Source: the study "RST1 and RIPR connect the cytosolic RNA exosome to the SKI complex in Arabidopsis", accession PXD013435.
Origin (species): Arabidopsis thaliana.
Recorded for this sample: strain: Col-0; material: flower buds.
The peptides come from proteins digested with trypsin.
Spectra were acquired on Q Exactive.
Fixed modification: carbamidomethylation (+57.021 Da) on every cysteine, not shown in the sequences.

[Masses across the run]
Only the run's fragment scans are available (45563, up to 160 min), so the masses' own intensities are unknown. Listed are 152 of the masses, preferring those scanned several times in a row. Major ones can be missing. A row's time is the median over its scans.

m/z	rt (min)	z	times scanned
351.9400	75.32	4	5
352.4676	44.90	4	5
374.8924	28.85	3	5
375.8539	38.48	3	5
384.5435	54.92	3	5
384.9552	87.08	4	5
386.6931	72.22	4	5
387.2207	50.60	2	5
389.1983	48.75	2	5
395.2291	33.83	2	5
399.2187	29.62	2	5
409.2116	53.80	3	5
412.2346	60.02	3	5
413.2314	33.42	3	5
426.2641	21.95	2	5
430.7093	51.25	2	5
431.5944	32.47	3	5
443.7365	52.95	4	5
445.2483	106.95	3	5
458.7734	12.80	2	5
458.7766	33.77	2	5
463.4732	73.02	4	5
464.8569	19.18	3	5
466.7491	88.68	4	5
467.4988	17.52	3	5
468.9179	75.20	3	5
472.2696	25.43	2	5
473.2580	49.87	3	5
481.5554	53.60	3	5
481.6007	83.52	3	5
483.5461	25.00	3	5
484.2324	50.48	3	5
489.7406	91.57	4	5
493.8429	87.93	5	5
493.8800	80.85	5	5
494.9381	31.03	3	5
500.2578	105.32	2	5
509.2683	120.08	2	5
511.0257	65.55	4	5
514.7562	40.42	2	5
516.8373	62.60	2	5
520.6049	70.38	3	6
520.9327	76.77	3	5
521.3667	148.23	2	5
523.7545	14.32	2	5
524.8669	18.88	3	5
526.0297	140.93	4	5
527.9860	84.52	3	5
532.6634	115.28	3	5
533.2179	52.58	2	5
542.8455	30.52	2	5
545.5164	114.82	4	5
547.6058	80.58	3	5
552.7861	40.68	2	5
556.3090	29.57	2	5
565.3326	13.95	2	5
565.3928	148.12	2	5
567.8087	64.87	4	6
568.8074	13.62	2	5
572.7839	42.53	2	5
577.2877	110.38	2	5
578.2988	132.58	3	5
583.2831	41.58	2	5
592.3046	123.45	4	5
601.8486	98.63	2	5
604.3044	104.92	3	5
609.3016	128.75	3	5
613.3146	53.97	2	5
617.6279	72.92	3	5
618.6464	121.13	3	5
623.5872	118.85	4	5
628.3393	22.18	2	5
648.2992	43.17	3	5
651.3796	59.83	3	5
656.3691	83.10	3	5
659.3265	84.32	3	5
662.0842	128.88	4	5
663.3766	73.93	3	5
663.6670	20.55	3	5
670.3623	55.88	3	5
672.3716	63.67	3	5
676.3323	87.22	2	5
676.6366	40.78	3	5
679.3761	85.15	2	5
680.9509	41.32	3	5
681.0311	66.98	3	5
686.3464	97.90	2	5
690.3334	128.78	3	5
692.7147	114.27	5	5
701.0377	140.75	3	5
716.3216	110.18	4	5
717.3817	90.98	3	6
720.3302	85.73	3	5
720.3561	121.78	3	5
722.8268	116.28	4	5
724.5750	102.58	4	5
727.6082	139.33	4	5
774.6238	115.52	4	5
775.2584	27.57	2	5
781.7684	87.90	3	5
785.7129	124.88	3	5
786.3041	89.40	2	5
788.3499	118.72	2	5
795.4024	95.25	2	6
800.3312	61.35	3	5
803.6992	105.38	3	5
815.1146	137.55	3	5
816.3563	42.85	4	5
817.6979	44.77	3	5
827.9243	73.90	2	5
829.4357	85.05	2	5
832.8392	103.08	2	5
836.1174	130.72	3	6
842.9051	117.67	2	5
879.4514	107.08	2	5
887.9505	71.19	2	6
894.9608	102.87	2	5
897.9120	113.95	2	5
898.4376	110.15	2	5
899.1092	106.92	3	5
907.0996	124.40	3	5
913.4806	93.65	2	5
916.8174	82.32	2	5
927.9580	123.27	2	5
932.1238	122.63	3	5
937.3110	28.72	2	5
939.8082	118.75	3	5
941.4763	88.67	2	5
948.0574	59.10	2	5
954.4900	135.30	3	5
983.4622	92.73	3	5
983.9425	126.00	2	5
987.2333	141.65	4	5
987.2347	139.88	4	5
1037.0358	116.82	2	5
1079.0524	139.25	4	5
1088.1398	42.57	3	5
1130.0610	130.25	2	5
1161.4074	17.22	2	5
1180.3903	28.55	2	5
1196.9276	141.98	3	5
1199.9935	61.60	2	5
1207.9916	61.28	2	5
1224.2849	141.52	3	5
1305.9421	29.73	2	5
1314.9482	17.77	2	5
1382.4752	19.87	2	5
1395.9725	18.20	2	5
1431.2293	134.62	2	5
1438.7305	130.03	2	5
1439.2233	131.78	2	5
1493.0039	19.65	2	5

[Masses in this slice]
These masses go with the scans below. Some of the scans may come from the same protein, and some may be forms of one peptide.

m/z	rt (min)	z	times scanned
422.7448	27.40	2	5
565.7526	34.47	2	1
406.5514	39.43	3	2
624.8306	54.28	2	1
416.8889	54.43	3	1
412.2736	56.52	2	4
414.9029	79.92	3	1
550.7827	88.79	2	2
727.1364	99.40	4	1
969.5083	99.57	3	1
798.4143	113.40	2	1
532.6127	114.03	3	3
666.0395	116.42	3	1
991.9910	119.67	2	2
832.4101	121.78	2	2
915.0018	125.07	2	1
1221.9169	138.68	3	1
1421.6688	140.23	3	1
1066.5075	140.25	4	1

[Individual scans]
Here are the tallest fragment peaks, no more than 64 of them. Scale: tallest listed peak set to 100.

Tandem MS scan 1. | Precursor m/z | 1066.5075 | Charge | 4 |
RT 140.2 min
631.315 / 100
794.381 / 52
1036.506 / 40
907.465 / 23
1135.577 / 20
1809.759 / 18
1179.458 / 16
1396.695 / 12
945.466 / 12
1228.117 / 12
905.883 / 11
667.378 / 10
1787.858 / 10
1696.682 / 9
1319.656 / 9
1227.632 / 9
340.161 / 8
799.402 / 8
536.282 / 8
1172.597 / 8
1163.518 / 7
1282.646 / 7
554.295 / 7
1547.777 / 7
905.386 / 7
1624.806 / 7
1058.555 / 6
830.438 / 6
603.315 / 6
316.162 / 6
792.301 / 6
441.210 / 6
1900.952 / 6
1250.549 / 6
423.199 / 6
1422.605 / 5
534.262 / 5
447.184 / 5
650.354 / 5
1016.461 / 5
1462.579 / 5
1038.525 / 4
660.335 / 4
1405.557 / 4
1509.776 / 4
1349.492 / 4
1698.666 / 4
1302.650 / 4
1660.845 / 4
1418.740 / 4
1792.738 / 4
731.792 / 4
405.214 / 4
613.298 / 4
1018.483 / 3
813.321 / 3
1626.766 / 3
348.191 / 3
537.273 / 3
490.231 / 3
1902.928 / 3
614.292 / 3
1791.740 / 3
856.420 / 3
Peak annotations:
534.26 → y5
316.16 → y6++ +P
794.38 → y7 +Y
907.47 → y8 +I
1036.51 → y9 +E
1135.58 → y10 +V
1282.65 → y11 +F
1396.70 → y12 +N
1509.78 → y13 +I
1624.81 → y14 +D
1787.86 → y15 +Y
1900.95 → y16 +L
1227.63 → y22++
348.19 → b3 +LAY
405.21 → b4 +G
631.32 → b6 +PE
799.40 → b8 +PA
856.42 → b9 +G
1016.46 → b10 +C
1163.52 → b11 +F
1250.55 → b12 +S
1422.61 → b14 +GD
1696.68 → b16 +CN
1809.76 → b17 +I
614.29 → y6-NH3
1018.48 → y9-H2O
613.30 → b6-H2O
1791.74 → b17-H2O
1792.74 → b17-NH3
603.32 → a6
340.16 → int PGNA
441.21 → int PGNAT
490.23 → int DINF
554.30 → int PGNATL
Sequences that fit:
  LAYGPEPAGCFSGDCNIPGNATLLYDINFVEIYPGSNTR (confidence 90%)

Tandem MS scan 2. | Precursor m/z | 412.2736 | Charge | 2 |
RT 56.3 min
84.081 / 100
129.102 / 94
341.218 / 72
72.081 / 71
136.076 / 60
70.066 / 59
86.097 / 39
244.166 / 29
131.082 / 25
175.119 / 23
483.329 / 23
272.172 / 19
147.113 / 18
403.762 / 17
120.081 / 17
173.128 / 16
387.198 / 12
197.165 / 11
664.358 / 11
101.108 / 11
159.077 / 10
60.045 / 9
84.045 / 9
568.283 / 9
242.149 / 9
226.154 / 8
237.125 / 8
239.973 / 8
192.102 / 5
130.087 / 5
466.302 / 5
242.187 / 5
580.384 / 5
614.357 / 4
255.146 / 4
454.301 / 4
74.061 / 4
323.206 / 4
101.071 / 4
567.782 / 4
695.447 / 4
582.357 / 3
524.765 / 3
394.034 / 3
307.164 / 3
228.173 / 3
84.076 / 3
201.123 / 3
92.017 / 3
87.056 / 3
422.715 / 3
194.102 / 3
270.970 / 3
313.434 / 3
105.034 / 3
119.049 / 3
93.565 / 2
Peak annotations:
147.11 → y1 +K
244.17 → y2 +P
341.22 → y3 +P
454.30 → y4 +I
582.36 → y5 +Q
695.45 → y6 +L
242.19 → b2 +KL
483.33 → b4 +QI
580.38 → b5 +P
129.10 → y1-H2O
130.09 → y1-NH3
226.15 → y2-H2O
323.21 → y3-H2O
466.30 → b4-NH3
101.11 → a1
403.76 → precursor-NH3++
70.07 → immonium P
84.05 → immonium Q-NH3
84.08 → immonium K-NH3
86.10 → immonium L/I
101.07 → immonium Q
Sequences that fit:
  KLQIPPK (confidence 99%)

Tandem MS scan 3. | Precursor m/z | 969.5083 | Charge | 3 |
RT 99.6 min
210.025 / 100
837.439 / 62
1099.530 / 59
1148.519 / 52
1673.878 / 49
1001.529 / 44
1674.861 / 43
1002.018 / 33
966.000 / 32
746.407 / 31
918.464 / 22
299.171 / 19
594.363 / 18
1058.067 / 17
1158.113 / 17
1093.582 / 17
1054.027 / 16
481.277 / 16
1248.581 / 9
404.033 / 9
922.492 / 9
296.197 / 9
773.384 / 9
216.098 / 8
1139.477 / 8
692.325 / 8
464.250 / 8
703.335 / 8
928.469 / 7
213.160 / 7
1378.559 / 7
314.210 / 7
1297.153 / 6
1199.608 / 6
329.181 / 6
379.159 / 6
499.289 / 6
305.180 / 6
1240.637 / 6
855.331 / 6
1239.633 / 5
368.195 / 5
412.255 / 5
Peak annotations:
305.18 → y3 +TGK
746.41 → y7
1673.88 → y16
837.44 → y16++
922.49 → y18++ +GL
966.00 → y19++ +S
1001.53 → y20++ +A
1058.07 → y21++ +I
1093.58 → y22++ +A
1158.11 → y23++ +E
1239.63 → y24++ +Y
213.16 → b2 +VL
314.21 → b3 +T
296.20 → b3-H2O
703.34 → b6-NH3
773.38 → b7-H2O
216.10 → int ASG
329.18 → int LTN
379.16 → int TNY
499.29 → int QIEK
Sequences that fit:
  VLTNYEAIASGLPGTSSQIEKPKSETGK picked at isotope +1 (confidence 65%)
  VLTN[Deamidated]YEAIASGLPGTSSQIEKPKSETGK (confidence 20%)
Either deamidation, or the instrument picked a heavier isotope.

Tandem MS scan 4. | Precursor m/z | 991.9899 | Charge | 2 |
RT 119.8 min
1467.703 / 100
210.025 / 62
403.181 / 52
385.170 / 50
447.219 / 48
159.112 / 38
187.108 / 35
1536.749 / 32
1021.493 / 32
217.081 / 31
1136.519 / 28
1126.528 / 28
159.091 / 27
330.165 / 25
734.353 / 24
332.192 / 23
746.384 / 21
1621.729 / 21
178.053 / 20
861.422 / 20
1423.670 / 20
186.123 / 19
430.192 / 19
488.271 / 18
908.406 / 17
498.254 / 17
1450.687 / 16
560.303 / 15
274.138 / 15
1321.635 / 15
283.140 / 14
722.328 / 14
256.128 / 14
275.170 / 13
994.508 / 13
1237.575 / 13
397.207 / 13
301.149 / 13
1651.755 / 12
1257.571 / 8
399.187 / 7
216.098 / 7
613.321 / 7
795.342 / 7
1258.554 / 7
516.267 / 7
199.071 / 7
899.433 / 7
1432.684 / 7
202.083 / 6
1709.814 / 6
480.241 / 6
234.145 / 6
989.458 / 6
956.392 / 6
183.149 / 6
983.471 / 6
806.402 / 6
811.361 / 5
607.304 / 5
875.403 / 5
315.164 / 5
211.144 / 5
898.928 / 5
Peak annotations:
447.22 → y4
560.30 → y5 +L
746.38 → y6 +W
861.42 → y7 +D
989.46 → y8 +Q
1126.53 → y9 +H
1257.57 → y10 +M
1467.70 → y12 +PI
734.35 → y12++
1709.81 → y14 +EL
898.93 → y15++ +S
187.11 → b2 +SV
274.14 → b3 +S
403.18 → b4 +E
516.27 → b5 +L
613.32 → b6 +P
994.51 → b9 +IMH
1237.58 → b11 +QD
1423.67 → b12 +W
1536.75 → b13 +L
315.16 → y3-H2O
430.19 → y4-NH3
1450.69 → y12-NH3
256.13 → b3-H2O
385.17 → b4-H2O
498.25 → b5-H2O
159.11 → a2
488.27 → a5
983.47 → precursor-NH3++
183.15 → int LP-CO
186.12 → int GK
199.07 → int SE-H2O
211.14 → int LP
217.08 → int SE
330.17 → int SEL
607.30 → int PIMHQ
722.33 → int PIMHQD
159.09 → immonium W
899.43 → y15++ isotope
Sequences that fit:
  SVSELPIMHQDWLNGKE (confidence 99%)

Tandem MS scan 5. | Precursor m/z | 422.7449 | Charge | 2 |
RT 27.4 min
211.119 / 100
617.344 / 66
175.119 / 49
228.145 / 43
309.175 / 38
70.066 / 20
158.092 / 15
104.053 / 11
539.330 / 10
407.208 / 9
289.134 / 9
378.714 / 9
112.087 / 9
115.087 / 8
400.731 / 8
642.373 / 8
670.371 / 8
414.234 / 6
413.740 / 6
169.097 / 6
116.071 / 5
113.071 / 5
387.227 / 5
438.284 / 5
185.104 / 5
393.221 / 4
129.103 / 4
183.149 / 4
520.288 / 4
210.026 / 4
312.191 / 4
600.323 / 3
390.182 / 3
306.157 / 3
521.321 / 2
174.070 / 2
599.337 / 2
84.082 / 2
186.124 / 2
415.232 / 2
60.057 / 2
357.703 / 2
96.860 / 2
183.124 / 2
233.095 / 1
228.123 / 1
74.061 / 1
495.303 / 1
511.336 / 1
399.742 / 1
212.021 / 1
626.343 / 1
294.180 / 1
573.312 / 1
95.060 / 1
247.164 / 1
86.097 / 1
Peak annotations:
175.12 → y1 +R
306.16 → y2 +M
407.21 → y3 +T
520.29 → y4 +L
617.34 → y5 +P
309.18 → y5++
387.23 → y6++ +R
228.15 → b2 +AR
438.28 → b4 +PL
539.33 → b5 +T
670.37 → b6 +M
158.09 → y1-NH3
289.13 → y2-NH3
390.18 → y3-NH3
599.34 → y5-H2O
600.32 → y5-NH3
378.71 → y6-NH3++
211.12 → b2-NH3
521.32 → b5-H2O
511.34 → a5
642.37 → a6
413.74 → precursor-H2O++
414.23 → precursor-NH3++
233.10 → int TM
294.18 → int PLT-H2O
312.19 → int PLT
70.07 → immonium P
74.06 → immonium T
86.10 → immonium L/I
104.05 → immonium M
112.09 → immonium R-NH3
Sequences that fit:
  ARPLTMR (confidence 99%)

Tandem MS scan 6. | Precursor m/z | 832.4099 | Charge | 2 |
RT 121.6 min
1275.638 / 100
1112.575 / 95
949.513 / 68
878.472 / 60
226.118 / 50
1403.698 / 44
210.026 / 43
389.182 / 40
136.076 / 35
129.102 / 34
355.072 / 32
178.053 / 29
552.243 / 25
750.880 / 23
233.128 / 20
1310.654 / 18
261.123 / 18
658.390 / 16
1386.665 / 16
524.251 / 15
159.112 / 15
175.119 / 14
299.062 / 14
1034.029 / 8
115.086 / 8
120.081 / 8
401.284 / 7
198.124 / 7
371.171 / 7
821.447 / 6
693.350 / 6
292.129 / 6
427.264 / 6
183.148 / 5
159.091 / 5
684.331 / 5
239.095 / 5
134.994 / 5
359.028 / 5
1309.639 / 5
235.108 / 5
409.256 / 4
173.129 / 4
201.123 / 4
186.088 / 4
Peak annotations:
175.12 → y1 +R
401.28 → y3 +LL
658.39 → y5 +QE
821.45 → y6 +Y
878.47 → y7 +G
949.51 → y8 +A
1112.58 → y9 +Y
1275.64 → y10 +Y
1403.70 → y11 +Q
750.88 → y12++ +P
261.12 → b2 +YP
389.18 → b3 +Q
552.24 → b4 +Y
1386.67 → y11-NH3
693.35 → y11-H2O++
371.17 → b3-H2O
233.13 → a2
524.25 → a4
198.12 → int PQ-CO
226.12 → int PQ
235.11 → int YA
292.13 → int QY
136.08 → immonium Y
Sequences that fit:
  YPQYYAGYQELLR (confidence 99%)

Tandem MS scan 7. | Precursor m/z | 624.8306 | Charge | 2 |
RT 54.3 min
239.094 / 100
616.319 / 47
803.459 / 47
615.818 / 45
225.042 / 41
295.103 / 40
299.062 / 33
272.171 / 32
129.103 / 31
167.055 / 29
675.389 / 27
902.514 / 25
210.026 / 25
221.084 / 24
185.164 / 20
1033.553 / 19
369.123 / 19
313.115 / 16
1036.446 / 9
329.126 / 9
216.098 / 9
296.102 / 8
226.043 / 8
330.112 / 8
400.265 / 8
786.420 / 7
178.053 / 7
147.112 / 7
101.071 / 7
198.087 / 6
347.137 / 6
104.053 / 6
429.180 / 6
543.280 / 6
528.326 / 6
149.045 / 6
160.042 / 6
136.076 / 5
Peak annotations:
272.17 → y2 +PR
400.27 → y3 +K
528.33 → y4 +Q
675.39 → y5 +F
803.46 → y6 +Q
902.51 → y7 +V
1033.55 → y8 +M
216.10 → b2 +QS
347.14 → b3 +M
786.42 → y6-NH3
198.09 → b2-H2O
329.13 → b3-H2O
330.11 → b3-NH3
429.18 → b4-NH3
101.07 → a1
615.82 → precursor-H2O++
616.32 → precursor-NH3++
104.05 → immonium M
Sequences that fit:
  QSMVQFQKPR (confidence 99%)

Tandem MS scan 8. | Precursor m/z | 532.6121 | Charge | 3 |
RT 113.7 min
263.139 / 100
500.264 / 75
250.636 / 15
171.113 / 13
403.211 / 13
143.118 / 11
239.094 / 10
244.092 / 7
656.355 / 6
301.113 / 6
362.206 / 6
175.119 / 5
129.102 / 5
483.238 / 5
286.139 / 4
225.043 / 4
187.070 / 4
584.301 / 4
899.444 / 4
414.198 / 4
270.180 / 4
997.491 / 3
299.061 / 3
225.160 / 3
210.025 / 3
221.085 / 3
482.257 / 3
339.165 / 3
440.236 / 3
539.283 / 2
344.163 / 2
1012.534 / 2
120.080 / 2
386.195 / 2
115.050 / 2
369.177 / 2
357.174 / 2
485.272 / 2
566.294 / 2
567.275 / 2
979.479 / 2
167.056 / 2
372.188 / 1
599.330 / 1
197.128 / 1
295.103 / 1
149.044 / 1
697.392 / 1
Peak annotations:
175.12 → y1 +R
403.21 → y3 +PM
500.26 → y4 +P
250.64 → y4++
599.33 → y5 +V
656.36 → y6 +G
899.44 → y9 +GGE
171.11 → b2 +GL
286.14 → b3 +D
414.20 → b4 +Q
584.30 → b6 +GI
697.39 → b7 +L
997.49 → b11
482.26 → y4-H2O
483.24 → y4-NH3
566.29 → b6-H2O
567.28 → b6-NH3
979.48 → b11-H2O
143.12 → a2
115.05 → int GG
187.07 → int GE
197.13 → int VP
244.09 → int DQ
301.11 → int DQG
357.17 → int LDQ
Sequences that fit:
  GLDQGILGGEGVPPMR (confidence 99%)

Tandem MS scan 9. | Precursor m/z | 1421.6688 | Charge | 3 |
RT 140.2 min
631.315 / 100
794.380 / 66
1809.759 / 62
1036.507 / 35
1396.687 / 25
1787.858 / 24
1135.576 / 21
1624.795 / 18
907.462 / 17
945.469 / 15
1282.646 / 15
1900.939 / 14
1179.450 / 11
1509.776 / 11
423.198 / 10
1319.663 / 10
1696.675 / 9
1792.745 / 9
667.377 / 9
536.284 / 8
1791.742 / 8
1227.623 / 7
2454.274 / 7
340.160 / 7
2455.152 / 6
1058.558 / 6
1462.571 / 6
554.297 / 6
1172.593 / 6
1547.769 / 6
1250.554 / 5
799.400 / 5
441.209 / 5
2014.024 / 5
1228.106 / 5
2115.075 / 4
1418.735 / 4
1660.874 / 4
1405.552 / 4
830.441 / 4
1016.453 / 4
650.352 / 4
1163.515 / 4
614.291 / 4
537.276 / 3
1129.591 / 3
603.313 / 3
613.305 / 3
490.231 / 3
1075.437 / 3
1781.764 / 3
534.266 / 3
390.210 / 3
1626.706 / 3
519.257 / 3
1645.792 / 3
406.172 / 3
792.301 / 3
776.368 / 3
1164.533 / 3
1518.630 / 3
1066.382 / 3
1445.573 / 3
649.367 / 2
Same neutral mass as scan 1, in a different charge state and at about the same time. Recurring here: that scan's y10, y11, y12, y13, y14, y15, y16 and y22++.
Peak annotations:
390.21 → y3 +NTR
534.27 → y5 +GS
794.38 → y7 +YP
907.46 → y8 +I
1036.51 → y9 +E
1135.58 → y10 +V
1282.65 → y11 +F
1396.69 → y12 +N
1509.78 → y13 +I
1624.80 → y14 +D
1787.86 → y15 +Y
1900.94 → y16 +L
2014.02 → y17 +L
2115.08 → y18 +T
1227.62 → y22++
631.32 → b6
799.40 → b8 +PA
1016.45 → b10 +GC
1163.52 → b11 +F
1250.55 → b12 +S
1696.68 → b16
1809.76 → b17 +I
614.29 → y6-NH3
776.37 → y7-H2O
613.31 → b6-H2O
1791.74 → b17-H2O
1792.75 → b17-NH3
603.31 → a6
1781.76 → a17
340.16 → int PGNA
441.21 → int PGNAT
490.23 → int DINF
554.30 → int PGNATL
Sequences that fit:
  LAYGPEPAGCFSGDCNIPGNATLLYDINFVEIYPGSNTR (confidence 99%)

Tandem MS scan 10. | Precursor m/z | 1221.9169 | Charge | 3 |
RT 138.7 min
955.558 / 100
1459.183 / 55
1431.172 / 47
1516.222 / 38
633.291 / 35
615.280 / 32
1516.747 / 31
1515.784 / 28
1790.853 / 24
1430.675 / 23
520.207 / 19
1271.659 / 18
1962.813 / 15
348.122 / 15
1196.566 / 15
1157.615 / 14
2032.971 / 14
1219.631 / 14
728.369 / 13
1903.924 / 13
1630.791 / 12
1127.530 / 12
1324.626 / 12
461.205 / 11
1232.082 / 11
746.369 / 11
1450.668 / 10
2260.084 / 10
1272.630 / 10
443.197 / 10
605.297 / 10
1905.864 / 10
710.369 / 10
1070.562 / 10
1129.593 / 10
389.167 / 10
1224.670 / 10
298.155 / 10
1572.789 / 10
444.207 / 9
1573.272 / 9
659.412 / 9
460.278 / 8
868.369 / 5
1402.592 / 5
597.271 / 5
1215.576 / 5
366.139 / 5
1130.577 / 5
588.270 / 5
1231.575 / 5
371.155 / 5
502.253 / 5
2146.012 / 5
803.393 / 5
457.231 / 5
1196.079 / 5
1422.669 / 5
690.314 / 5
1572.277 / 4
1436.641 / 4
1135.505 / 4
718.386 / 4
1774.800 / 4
Peak annotations:
460.28 → y4
659.41 → y6 +AK
955.56 → y9 +PAQ
1157.62 → y11 +SD
1271.66 → y12 +N
1515.78 → y14 +ML
1790.85 → y16 +CD
1903.92 → y17 +I
2032.97 → y18 +E
2260.08 → y20 +NL
1196.08 → y21++ +M
1231.58 → y22++ +A
1324.63 → y23++ +W
1430.68 → y25++ +PD
1459.18 → y26++ +G
1572.28 → y28++ +LI
389.17 → b4
520.21 → b5 +M
633.29 → b6 +L
746.37 → b7 +I
803.39 → b8 +G
1450.67 → y26-NH3++
371.16 → b4-H2O
615.28 → b6-H2O
728.37 → b7-H2O
605.30 → a6
718.39 → a7
1215.58 → precursor-H2O+++
348.12 → int SEM
461.21 → int SEML
1232.08 → y22++ isotope
1431.17 → y25++ isotope
1572.79 → y28++ isotope
Sequences that fit:
  ATSEMLIGPDWAMNLEICDMLNSDPAQAKDVVK picked at isotope +1 (confidence 99%)

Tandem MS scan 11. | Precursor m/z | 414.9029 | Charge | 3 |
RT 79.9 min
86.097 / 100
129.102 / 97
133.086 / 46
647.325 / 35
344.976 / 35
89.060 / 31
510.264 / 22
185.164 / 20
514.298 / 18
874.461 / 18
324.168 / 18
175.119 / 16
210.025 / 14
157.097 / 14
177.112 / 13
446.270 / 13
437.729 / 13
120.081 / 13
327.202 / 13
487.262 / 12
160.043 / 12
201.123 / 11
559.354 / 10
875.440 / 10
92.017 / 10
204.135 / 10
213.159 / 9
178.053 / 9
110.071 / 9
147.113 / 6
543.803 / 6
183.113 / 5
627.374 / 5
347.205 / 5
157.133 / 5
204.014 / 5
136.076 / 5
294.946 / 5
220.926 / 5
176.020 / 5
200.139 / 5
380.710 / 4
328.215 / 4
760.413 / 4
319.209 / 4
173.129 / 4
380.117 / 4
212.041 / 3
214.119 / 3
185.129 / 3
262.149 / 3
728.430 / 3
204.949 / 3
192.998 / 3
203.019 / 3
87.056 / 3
Peak annotations:
175.12 → y1 +R
347.21 → y3 +TA
510.26 → y4 +Y
647.33 → y5 +H
324.17 → y5++
760.41 → y6 +I
380.71 → y6++
874.46 → y7 +N
437.73 → y7++
487.26 → y8++ +V
543.80 → y9++ +L
157.10 → b2 +GV
129.10 → a2
185.16 → int VL-CO
213.16 → int VL
214.12 → int VN
327.20 → int LVN
86.10 → immonium L/I
87.06 → immonium N
110.07 → immonium H
136.08 → immonium Y
Sequences that fit:
  GVLVNIHYTAR (confidence 99%)

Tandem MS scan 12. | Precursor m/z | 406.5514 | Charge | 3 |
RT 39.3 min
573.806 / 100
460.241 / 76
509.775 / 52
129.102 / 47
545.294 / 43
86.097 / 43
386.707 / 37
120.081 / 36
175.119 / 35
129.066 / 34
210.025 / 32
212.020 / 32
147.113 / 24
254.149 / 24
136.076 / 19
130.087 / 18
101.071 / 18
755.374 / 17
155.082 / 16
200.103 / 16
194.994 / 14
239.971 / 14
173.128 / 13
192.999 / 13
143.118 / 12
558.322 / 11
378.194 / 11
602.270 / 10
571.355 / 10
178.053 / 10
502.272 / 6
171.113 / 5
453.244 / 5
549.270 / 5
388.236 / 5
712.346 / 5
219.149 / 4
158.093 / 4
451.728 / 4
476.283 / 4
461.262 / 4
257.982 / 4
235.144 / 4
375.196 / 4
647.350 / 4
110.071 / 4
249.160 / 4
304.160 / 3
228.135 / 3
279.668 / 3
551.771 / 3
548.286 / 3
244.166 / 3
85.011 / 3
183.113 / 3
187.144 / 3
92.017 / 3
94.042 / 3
Peak annotations:
175.12 → y1 +R
304.16 → y2 +E
386.71 → y6++
460.24 → y7++ +F
509.78 → y8++ +V
545.29 → y9++ +A
573.81 → y10++ +G
129.07 → b2 +AG
200.10 → b3 +A
158.09 → y1-NH3
755.37 → y6-NH3
378.19 → y6-NH3++
451.73 → y7-NH3++
101.07 → a2
143.12 → int AV-CO
171.11 → int AV
228.14 → int GAV
120.08 → immonium F
Sequences that fit:
  AGAVFPQRSER (confidence 99%)

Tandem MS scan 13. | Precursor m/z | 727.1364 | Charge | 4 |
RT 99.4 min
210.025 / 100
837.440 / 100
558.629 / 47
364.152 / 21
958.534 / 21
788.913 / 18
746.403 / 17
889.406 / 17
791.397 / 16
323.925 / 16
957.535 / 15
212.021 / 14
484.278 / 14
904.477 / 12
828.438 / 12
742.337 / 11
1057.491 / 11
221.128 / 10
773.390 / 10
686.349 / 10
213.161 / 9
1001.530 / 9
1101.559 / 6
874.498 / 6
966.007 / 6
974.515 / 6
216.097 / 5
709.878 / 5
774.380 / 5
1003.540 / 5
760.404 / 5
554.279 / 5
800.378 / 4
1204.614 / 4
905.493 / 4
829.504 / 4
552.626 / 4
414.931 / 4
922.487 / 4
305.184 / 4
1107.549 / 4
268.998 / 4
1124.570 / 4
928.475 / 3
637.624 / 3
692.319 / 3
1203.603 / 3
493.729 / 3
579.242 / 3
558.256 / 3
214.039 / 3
Peak annotations:
305.18 → y3 +TGK
746.40 → y7
874.50 → y8 +K
1003.54 → y9 +E
709.88 → y13++
760.40 → y14++ +T
788.91 → y15++ +G
837.44 → y16++ +P
558.63 → y16+++
922.49 → y18++ +GL
966.01 → y19++ +S
1001.53 → y20++ +A
213.16 → b2 +VL
791.40 → b7
904.48 → b8 +I
828.44 → y16-H2O++
773.39 → b7-H2O
1101.56 → b11-H2O
216.10 → int TN
364.15 → int YEA
Sequences that fit:
  VLTNYEAIASGLPGTSSQIEKPKSETGK (confidence 90%)

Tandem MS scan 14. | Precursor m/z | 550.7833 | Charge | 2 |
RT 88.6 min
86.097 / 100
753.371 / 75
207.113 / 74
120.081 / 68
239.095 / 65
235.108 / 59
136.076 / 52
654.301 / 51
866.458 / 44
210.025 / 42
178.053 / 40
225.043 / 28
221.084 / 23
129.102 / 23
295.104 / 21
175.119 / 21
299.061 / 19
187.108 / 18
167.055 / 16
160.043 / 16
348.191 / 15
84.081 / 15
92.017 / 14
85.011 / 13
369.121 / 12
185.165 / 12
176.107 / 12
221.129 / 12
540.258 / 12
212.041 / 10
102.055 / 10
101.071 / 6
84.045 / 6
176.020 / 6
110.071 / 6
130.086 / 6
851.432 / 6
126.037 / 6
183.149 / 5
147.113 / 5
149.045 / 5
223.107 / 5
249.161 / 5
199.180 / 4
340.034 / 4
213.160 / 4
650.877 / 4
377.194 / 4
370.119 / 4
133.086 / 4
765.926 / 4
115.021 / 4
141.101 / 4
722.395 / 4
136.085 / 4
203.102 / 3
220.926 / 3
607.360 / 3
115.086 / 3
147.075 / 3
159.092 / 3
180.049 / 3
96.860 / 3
Peak annotations:
175.12 → y1 +R
377.19 → y3 +MA
540.26 → y4 +Y
654.30 → y5 +N
753.37 → y6 +V
866.46 → y7 +I
235.11 → b2 +AY
348.19 → b3 +I
207.11 → a2
185.17 → int IV-CO
213.16 → int IV
86.10 → immonium L/I
136.08 → immonium Y
Sequences that fit:
  AYIVNYMAR (confidence 99%)

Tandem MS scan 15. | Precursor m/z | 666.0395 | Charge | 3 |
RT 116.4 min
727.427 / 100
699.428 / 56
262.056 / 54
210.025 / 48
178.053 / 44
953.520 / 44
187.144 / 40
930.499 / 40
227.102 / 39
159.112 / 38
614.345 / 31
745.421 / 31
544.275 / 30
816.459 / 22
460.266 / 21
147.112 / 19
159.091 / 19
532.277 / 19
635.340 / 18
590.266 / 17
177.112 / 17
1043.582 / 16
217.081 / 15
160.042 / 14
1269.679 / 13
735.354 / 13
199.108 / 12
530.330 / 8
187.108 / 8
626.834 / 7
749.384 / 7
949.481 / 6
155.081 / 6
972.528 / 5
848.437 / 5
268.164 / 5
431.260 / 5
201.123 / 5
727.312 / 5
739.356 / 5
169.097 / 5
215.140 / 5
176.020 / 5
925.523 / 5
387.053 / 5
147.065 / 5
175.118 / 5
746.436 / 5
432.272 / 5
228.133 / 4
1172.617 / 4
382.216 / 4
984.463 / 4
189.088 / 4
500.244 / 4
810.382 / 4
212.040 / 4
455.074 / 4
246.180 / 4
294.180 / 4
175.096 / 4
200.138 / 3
Peak annotations:
147.11 → y1 +K
246.18 → y2 +V
159.11 → y3++ +A
431.26 → y4 +N
530.33 → y5 +V
745.42 → y7 +SQ
816.46 → y8 +A
930.50 → y9 +N
1043.58 → y10 +L
1172.62 → y11 +E
1269.68 → y12 +P
635.34 → y12++
460.27 → b4
614.35 → b6 +PG
727.43 → b7 +L
953.52 → b9 +PE
626.83 → y12-NH3++
432.27 → a4
699.43 → a7
925.52 → a9
155.08 → int PG
199.11 → int PE-CO
200.14 → int LN-CO
227.10 → int PE
228.13 → int LN
268.16 → int PGL
Sequences that fit:
  RFGVPGLPELNASQVNAVK (confidence 99%)

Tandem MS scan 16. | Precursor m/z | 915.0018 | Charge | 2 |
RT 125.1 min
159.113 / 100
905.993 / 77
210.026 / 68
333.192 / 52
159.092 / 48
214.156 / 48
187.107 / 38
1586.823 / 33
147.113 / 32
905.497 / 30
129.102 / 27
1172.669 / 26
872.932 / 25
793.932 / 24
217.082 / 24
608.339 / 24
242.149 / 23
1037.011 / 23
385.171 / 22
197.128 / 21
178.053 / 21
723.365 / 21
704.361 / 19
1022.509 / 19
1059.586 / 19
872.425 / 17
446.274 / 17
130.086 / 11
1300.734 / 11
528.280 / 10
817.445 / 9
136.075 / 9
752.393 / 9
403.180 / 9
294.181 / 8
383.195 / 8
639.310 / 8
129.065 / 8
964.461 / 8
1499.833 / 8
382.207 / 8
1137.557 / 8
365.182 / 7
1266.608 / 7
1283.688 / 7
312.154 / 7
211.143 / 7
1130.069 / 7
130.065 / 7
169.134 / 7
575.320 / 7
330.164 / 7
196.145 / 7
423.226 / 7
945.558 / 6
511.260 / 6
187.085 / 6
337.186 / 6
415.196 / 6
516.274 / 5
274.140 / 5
Peak annotations:
147.11 → y1 +K
333.19 → y2 +W
446.27 → y3 +L
575.32 → y4 +E
704.36 → y5 +E
817.45 → y6 +I
1059.59 → y8 +NK
1172.67 → y9 +I
1300.73 → y10 +Q
1499.83 → y12 +AQ
793.93 → y13++ +S
242.15 → b2 +QI
528.28 → b5 +SAQ
129.10 → y1-H2O
130.09 → y1-NH3
1283.69 → y10-NH3
312.15 → b3-NH3
382.21 → b4-H2O
383.20 → b4-NH3
639.31 → b6-NH3
752.39 → b7-NH3
214.16 → a2
905.50 → precursor-H2O++
905.99 → precursor-NH3++
415.20 → int SAQQ
159.09 → immonium W
Sequences that fit:
  QISAQQINKIEELWK picked at isotope +1 (confidence 99%)

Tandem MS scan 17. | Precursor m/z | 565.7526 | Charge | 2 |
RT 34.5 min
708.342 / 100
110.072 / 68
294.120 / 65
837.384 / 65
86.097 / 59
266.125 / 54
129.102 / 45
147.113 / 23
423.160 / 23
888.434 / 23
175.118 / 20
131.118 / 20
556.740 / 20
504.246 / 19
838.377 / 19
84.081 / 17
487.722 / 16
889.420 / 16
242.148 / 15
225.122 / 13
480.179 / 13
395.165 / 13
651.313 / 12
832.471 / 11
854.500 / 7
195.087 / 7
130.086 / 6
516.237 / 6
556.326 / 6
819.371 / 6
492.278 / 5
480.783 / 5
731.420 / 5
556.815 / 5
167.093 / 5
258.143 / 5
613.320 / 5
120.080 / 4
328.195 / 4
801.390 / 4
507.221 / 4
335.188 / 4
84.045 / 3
Peak annotations:
175.12 → y1 +R
504.25 → y4 +SNQ
651.31 → y5 +F
708.34 → y6 +G
837.38 → y7 +E
487.72 → y8++ +H
516.24 → y9++ +G
294.12 → b3 +[Acetyl]-GGH
423.16 → b4 +E
480.18 → b5 +G
819.37 → y7-H2O
507.22 → y9-H2O++
266.13 → a3
395.17 → a4
556.74 → precursor-H2O++
167.09 → int GH-CO
195.09 → int GH
84.05 → immonium E-H2O
110.07 → immonium H
120.08 → immonium F
Sequences that fit:
  [Acetyl]-GGHEGFSNQR (confidence 99%)

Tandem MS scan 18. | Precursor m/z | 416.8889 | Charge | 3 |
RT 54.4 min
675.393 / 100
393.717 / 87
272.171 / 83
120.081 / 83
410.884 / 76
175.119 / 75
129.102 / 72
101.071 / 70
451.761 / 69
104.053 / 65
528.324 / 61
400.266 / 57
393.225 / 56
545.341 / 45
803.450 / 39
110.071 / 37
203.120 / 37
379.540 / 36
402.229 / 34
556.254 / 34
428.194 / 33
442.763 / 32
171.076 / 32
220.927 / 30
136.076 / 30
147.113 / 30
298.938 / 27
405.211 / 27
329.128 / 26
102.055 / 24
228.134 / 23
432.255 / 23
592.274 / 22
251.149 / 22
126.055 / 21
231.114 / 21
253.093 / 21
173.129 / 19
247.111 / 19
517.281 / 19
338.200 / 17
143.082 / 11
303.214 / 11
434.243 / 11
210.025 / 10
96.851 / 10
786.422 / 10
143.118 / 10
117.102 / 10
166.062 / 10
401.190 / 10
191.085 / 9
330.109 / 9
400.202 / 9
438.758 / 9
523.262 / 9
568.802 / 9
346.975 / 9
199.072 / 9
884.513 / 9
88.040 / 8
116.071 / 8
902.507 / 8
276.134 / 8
The same neutral mass as scan 7, in a different charge state and at about the same time. Shared peaks include scan 7's y2, y3, y4, y5 and y6.
Peak annotations:
175.12 → y1 +R
272.17 → y2 +P
400.27 → y3 +K
528.32 → y4 +Q
675.39 → y5 +F
338.20 → y5++
803.45 → y6 +Q
402.23 → y6++
451.76 → y7++ +V
517.28 → y8++ +M
786.42 → y6-NH3
393.72 → y6-NH3++
199.07 → b2-NH3
329.13 → b3-H2O
330.11 → b3-NH3
428.19 → b4-H2O
556.25 → b5-H2O
101.07 → a1
410.88 → precursor-H2O+++
203.12 → int MV-CO
228.13 → int VQ
231.11 → int MV
276.13 → int QF
104.05 → immonium M
120.08 → immonium F
Sequences that fit:
  QSMVQFQKPR (confidence 99%)

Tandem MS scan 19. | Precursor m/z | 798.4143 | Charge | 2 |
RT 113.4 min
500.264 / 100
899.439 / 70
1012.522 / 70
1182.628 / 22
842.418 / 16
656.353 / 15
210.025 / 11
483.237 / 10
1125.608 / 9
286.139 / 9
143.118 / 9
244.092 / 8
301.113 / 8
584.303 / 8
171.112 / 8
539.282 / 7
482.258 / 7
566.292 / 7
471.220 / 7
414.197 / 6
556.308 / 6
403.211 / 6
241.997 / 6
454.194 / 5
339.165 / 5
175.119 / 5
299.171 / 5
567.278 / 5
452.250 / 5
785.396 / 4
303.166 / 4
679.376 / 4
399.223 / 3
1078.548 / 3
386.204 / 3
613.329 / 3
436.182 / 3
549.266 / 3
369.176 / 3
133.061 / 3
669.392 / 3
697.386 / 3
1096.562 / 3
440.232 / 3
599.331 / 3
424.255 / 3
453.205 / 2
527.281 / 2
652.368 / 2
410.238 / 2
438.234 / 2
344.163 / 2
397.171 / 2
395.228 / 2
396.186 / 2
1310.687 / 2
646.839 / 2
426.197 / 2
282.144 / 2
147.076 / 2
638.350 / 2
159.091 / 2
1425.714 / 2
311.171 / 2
Same neutral mass as scan 8, at another charge and at about the same time. Shared peaks include scan 8's b6, b7, y1, y3, y4, y5, y6 and y9.
Peak annotations:
175.12 → y1 +R
403.21 → y3 +PM
500.26 → y4 +P
599.33 → y5 +V
656.35 → y6 +G
785.40 → y7 +E
842.42 → y8 +G
899.44 → y9 +G
1012.52 → y10 +L
1125.61 → y11 +I
1182.63 → y12 +G
1310.69 → y13 +Q
1425.71 → y14 +D
171.11 → b2 +GL
286.14 → b3 +D
414.20 → b4 +Q
471.22 → b5 +G
584.30 → b6 +I
697.39 → b7 +L
1096.56 → b12
483.24 → y4-NH3
646.84 → y13-H2O++
396.19 → b4-H2O
397.17 → b4-NH3
453.21 → b5-H2O
454.19 → b5-NH3
566.29 → b6-H2O
567.28 → b6-NH3
679.38 → b7-H2O
1078.55 → b12-H2O
143.12 → a2
386.20 → a4
556.31 → a6
669.39 → a7
244.09 → int DQ
299.17 → int QGI
301.11 → int DQG
Sequences that fit:
  GLDQGILGGEGVPPMR (confidence 99%)

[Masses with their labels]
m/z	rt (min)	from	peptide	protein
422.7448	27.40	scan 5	ARPLTMR	PNSL4
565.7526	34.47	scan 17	[Acetyl]-GGHEGFSNQR	CAT9
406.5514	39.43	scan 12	AGAVFPQRSER	TOL9
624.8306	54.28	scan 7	QSMVQFQKPR	UPF1
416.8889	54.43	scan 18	QSMVQFQKPR	UPF1
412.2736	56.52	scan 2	KLQIPPK	PNSL4
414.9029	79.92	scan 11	GVLVNIHYTAR	PNSL4
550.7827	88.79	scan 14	AYIVNYMAR	UPF1
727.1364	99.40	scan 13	VLTNYEAIASGLPGTSSQIEKPKSETGK	TOL9
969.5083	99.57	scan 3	VLTNYEAIASGLPGTSSQIEKPKSETGK picked at isotope +1 (uncertain)	TOL9
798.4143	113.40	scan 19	GLDQGILGGEGVPPMR	PNSL4
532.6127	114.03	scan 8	GLDQGILGGEGVPPMR	PNSL4
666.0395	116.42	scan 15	RFGVPGLPELNASQVNAVK	UPF1
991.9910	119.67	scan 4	SVSELPIMHQDWLNGKE	-
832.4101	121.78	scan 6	YPQYYAGYQELLR	TOL9
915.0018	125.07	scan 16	QISAQQINKIEELWK picked at isotope +1	UPF1
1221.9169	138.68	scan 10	ATSEMLIGPDWAMNLEICDMLNSDPAQAKDVVK picked at isotope +1	TOL9
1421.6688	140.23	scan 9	LAYGPEPAGCFSGDCNIPGNATLLYDINFVEIYPGSNTR	PNSL4
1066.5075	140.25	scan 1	LAYGPEPAGCFSGDCNIPGNATLLYDINFVEIYPGSNTR	PNSL4

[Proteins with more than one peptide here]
- Scans 1, 2, 5, 8, 9, 11 and 19: 5 peptides of Photosynthetic NDH subunit of lumenal location 4, chloroplastic (PNSL4, Q9SCY3). These scans cover residues 112-122, 136-142, 151-166 and 172-217 of its 217 residues.
- Scans 3, 6, 10, 12 and 13: 4 peptides of TOM1-like protein 9 (TOL9, Q8L860). These scans cover residues 9-41, 120-143 and 259-286 of its 675 residues.
- Scans 7, 14, 15, 16 and 18: 4 peptides of Regulator of nonsense transcripts 1 homolog (UPF1, Q9FJR0). These scans cover residues 275-289, 480-498, 821-829 and 928-937 of its 1254 residues.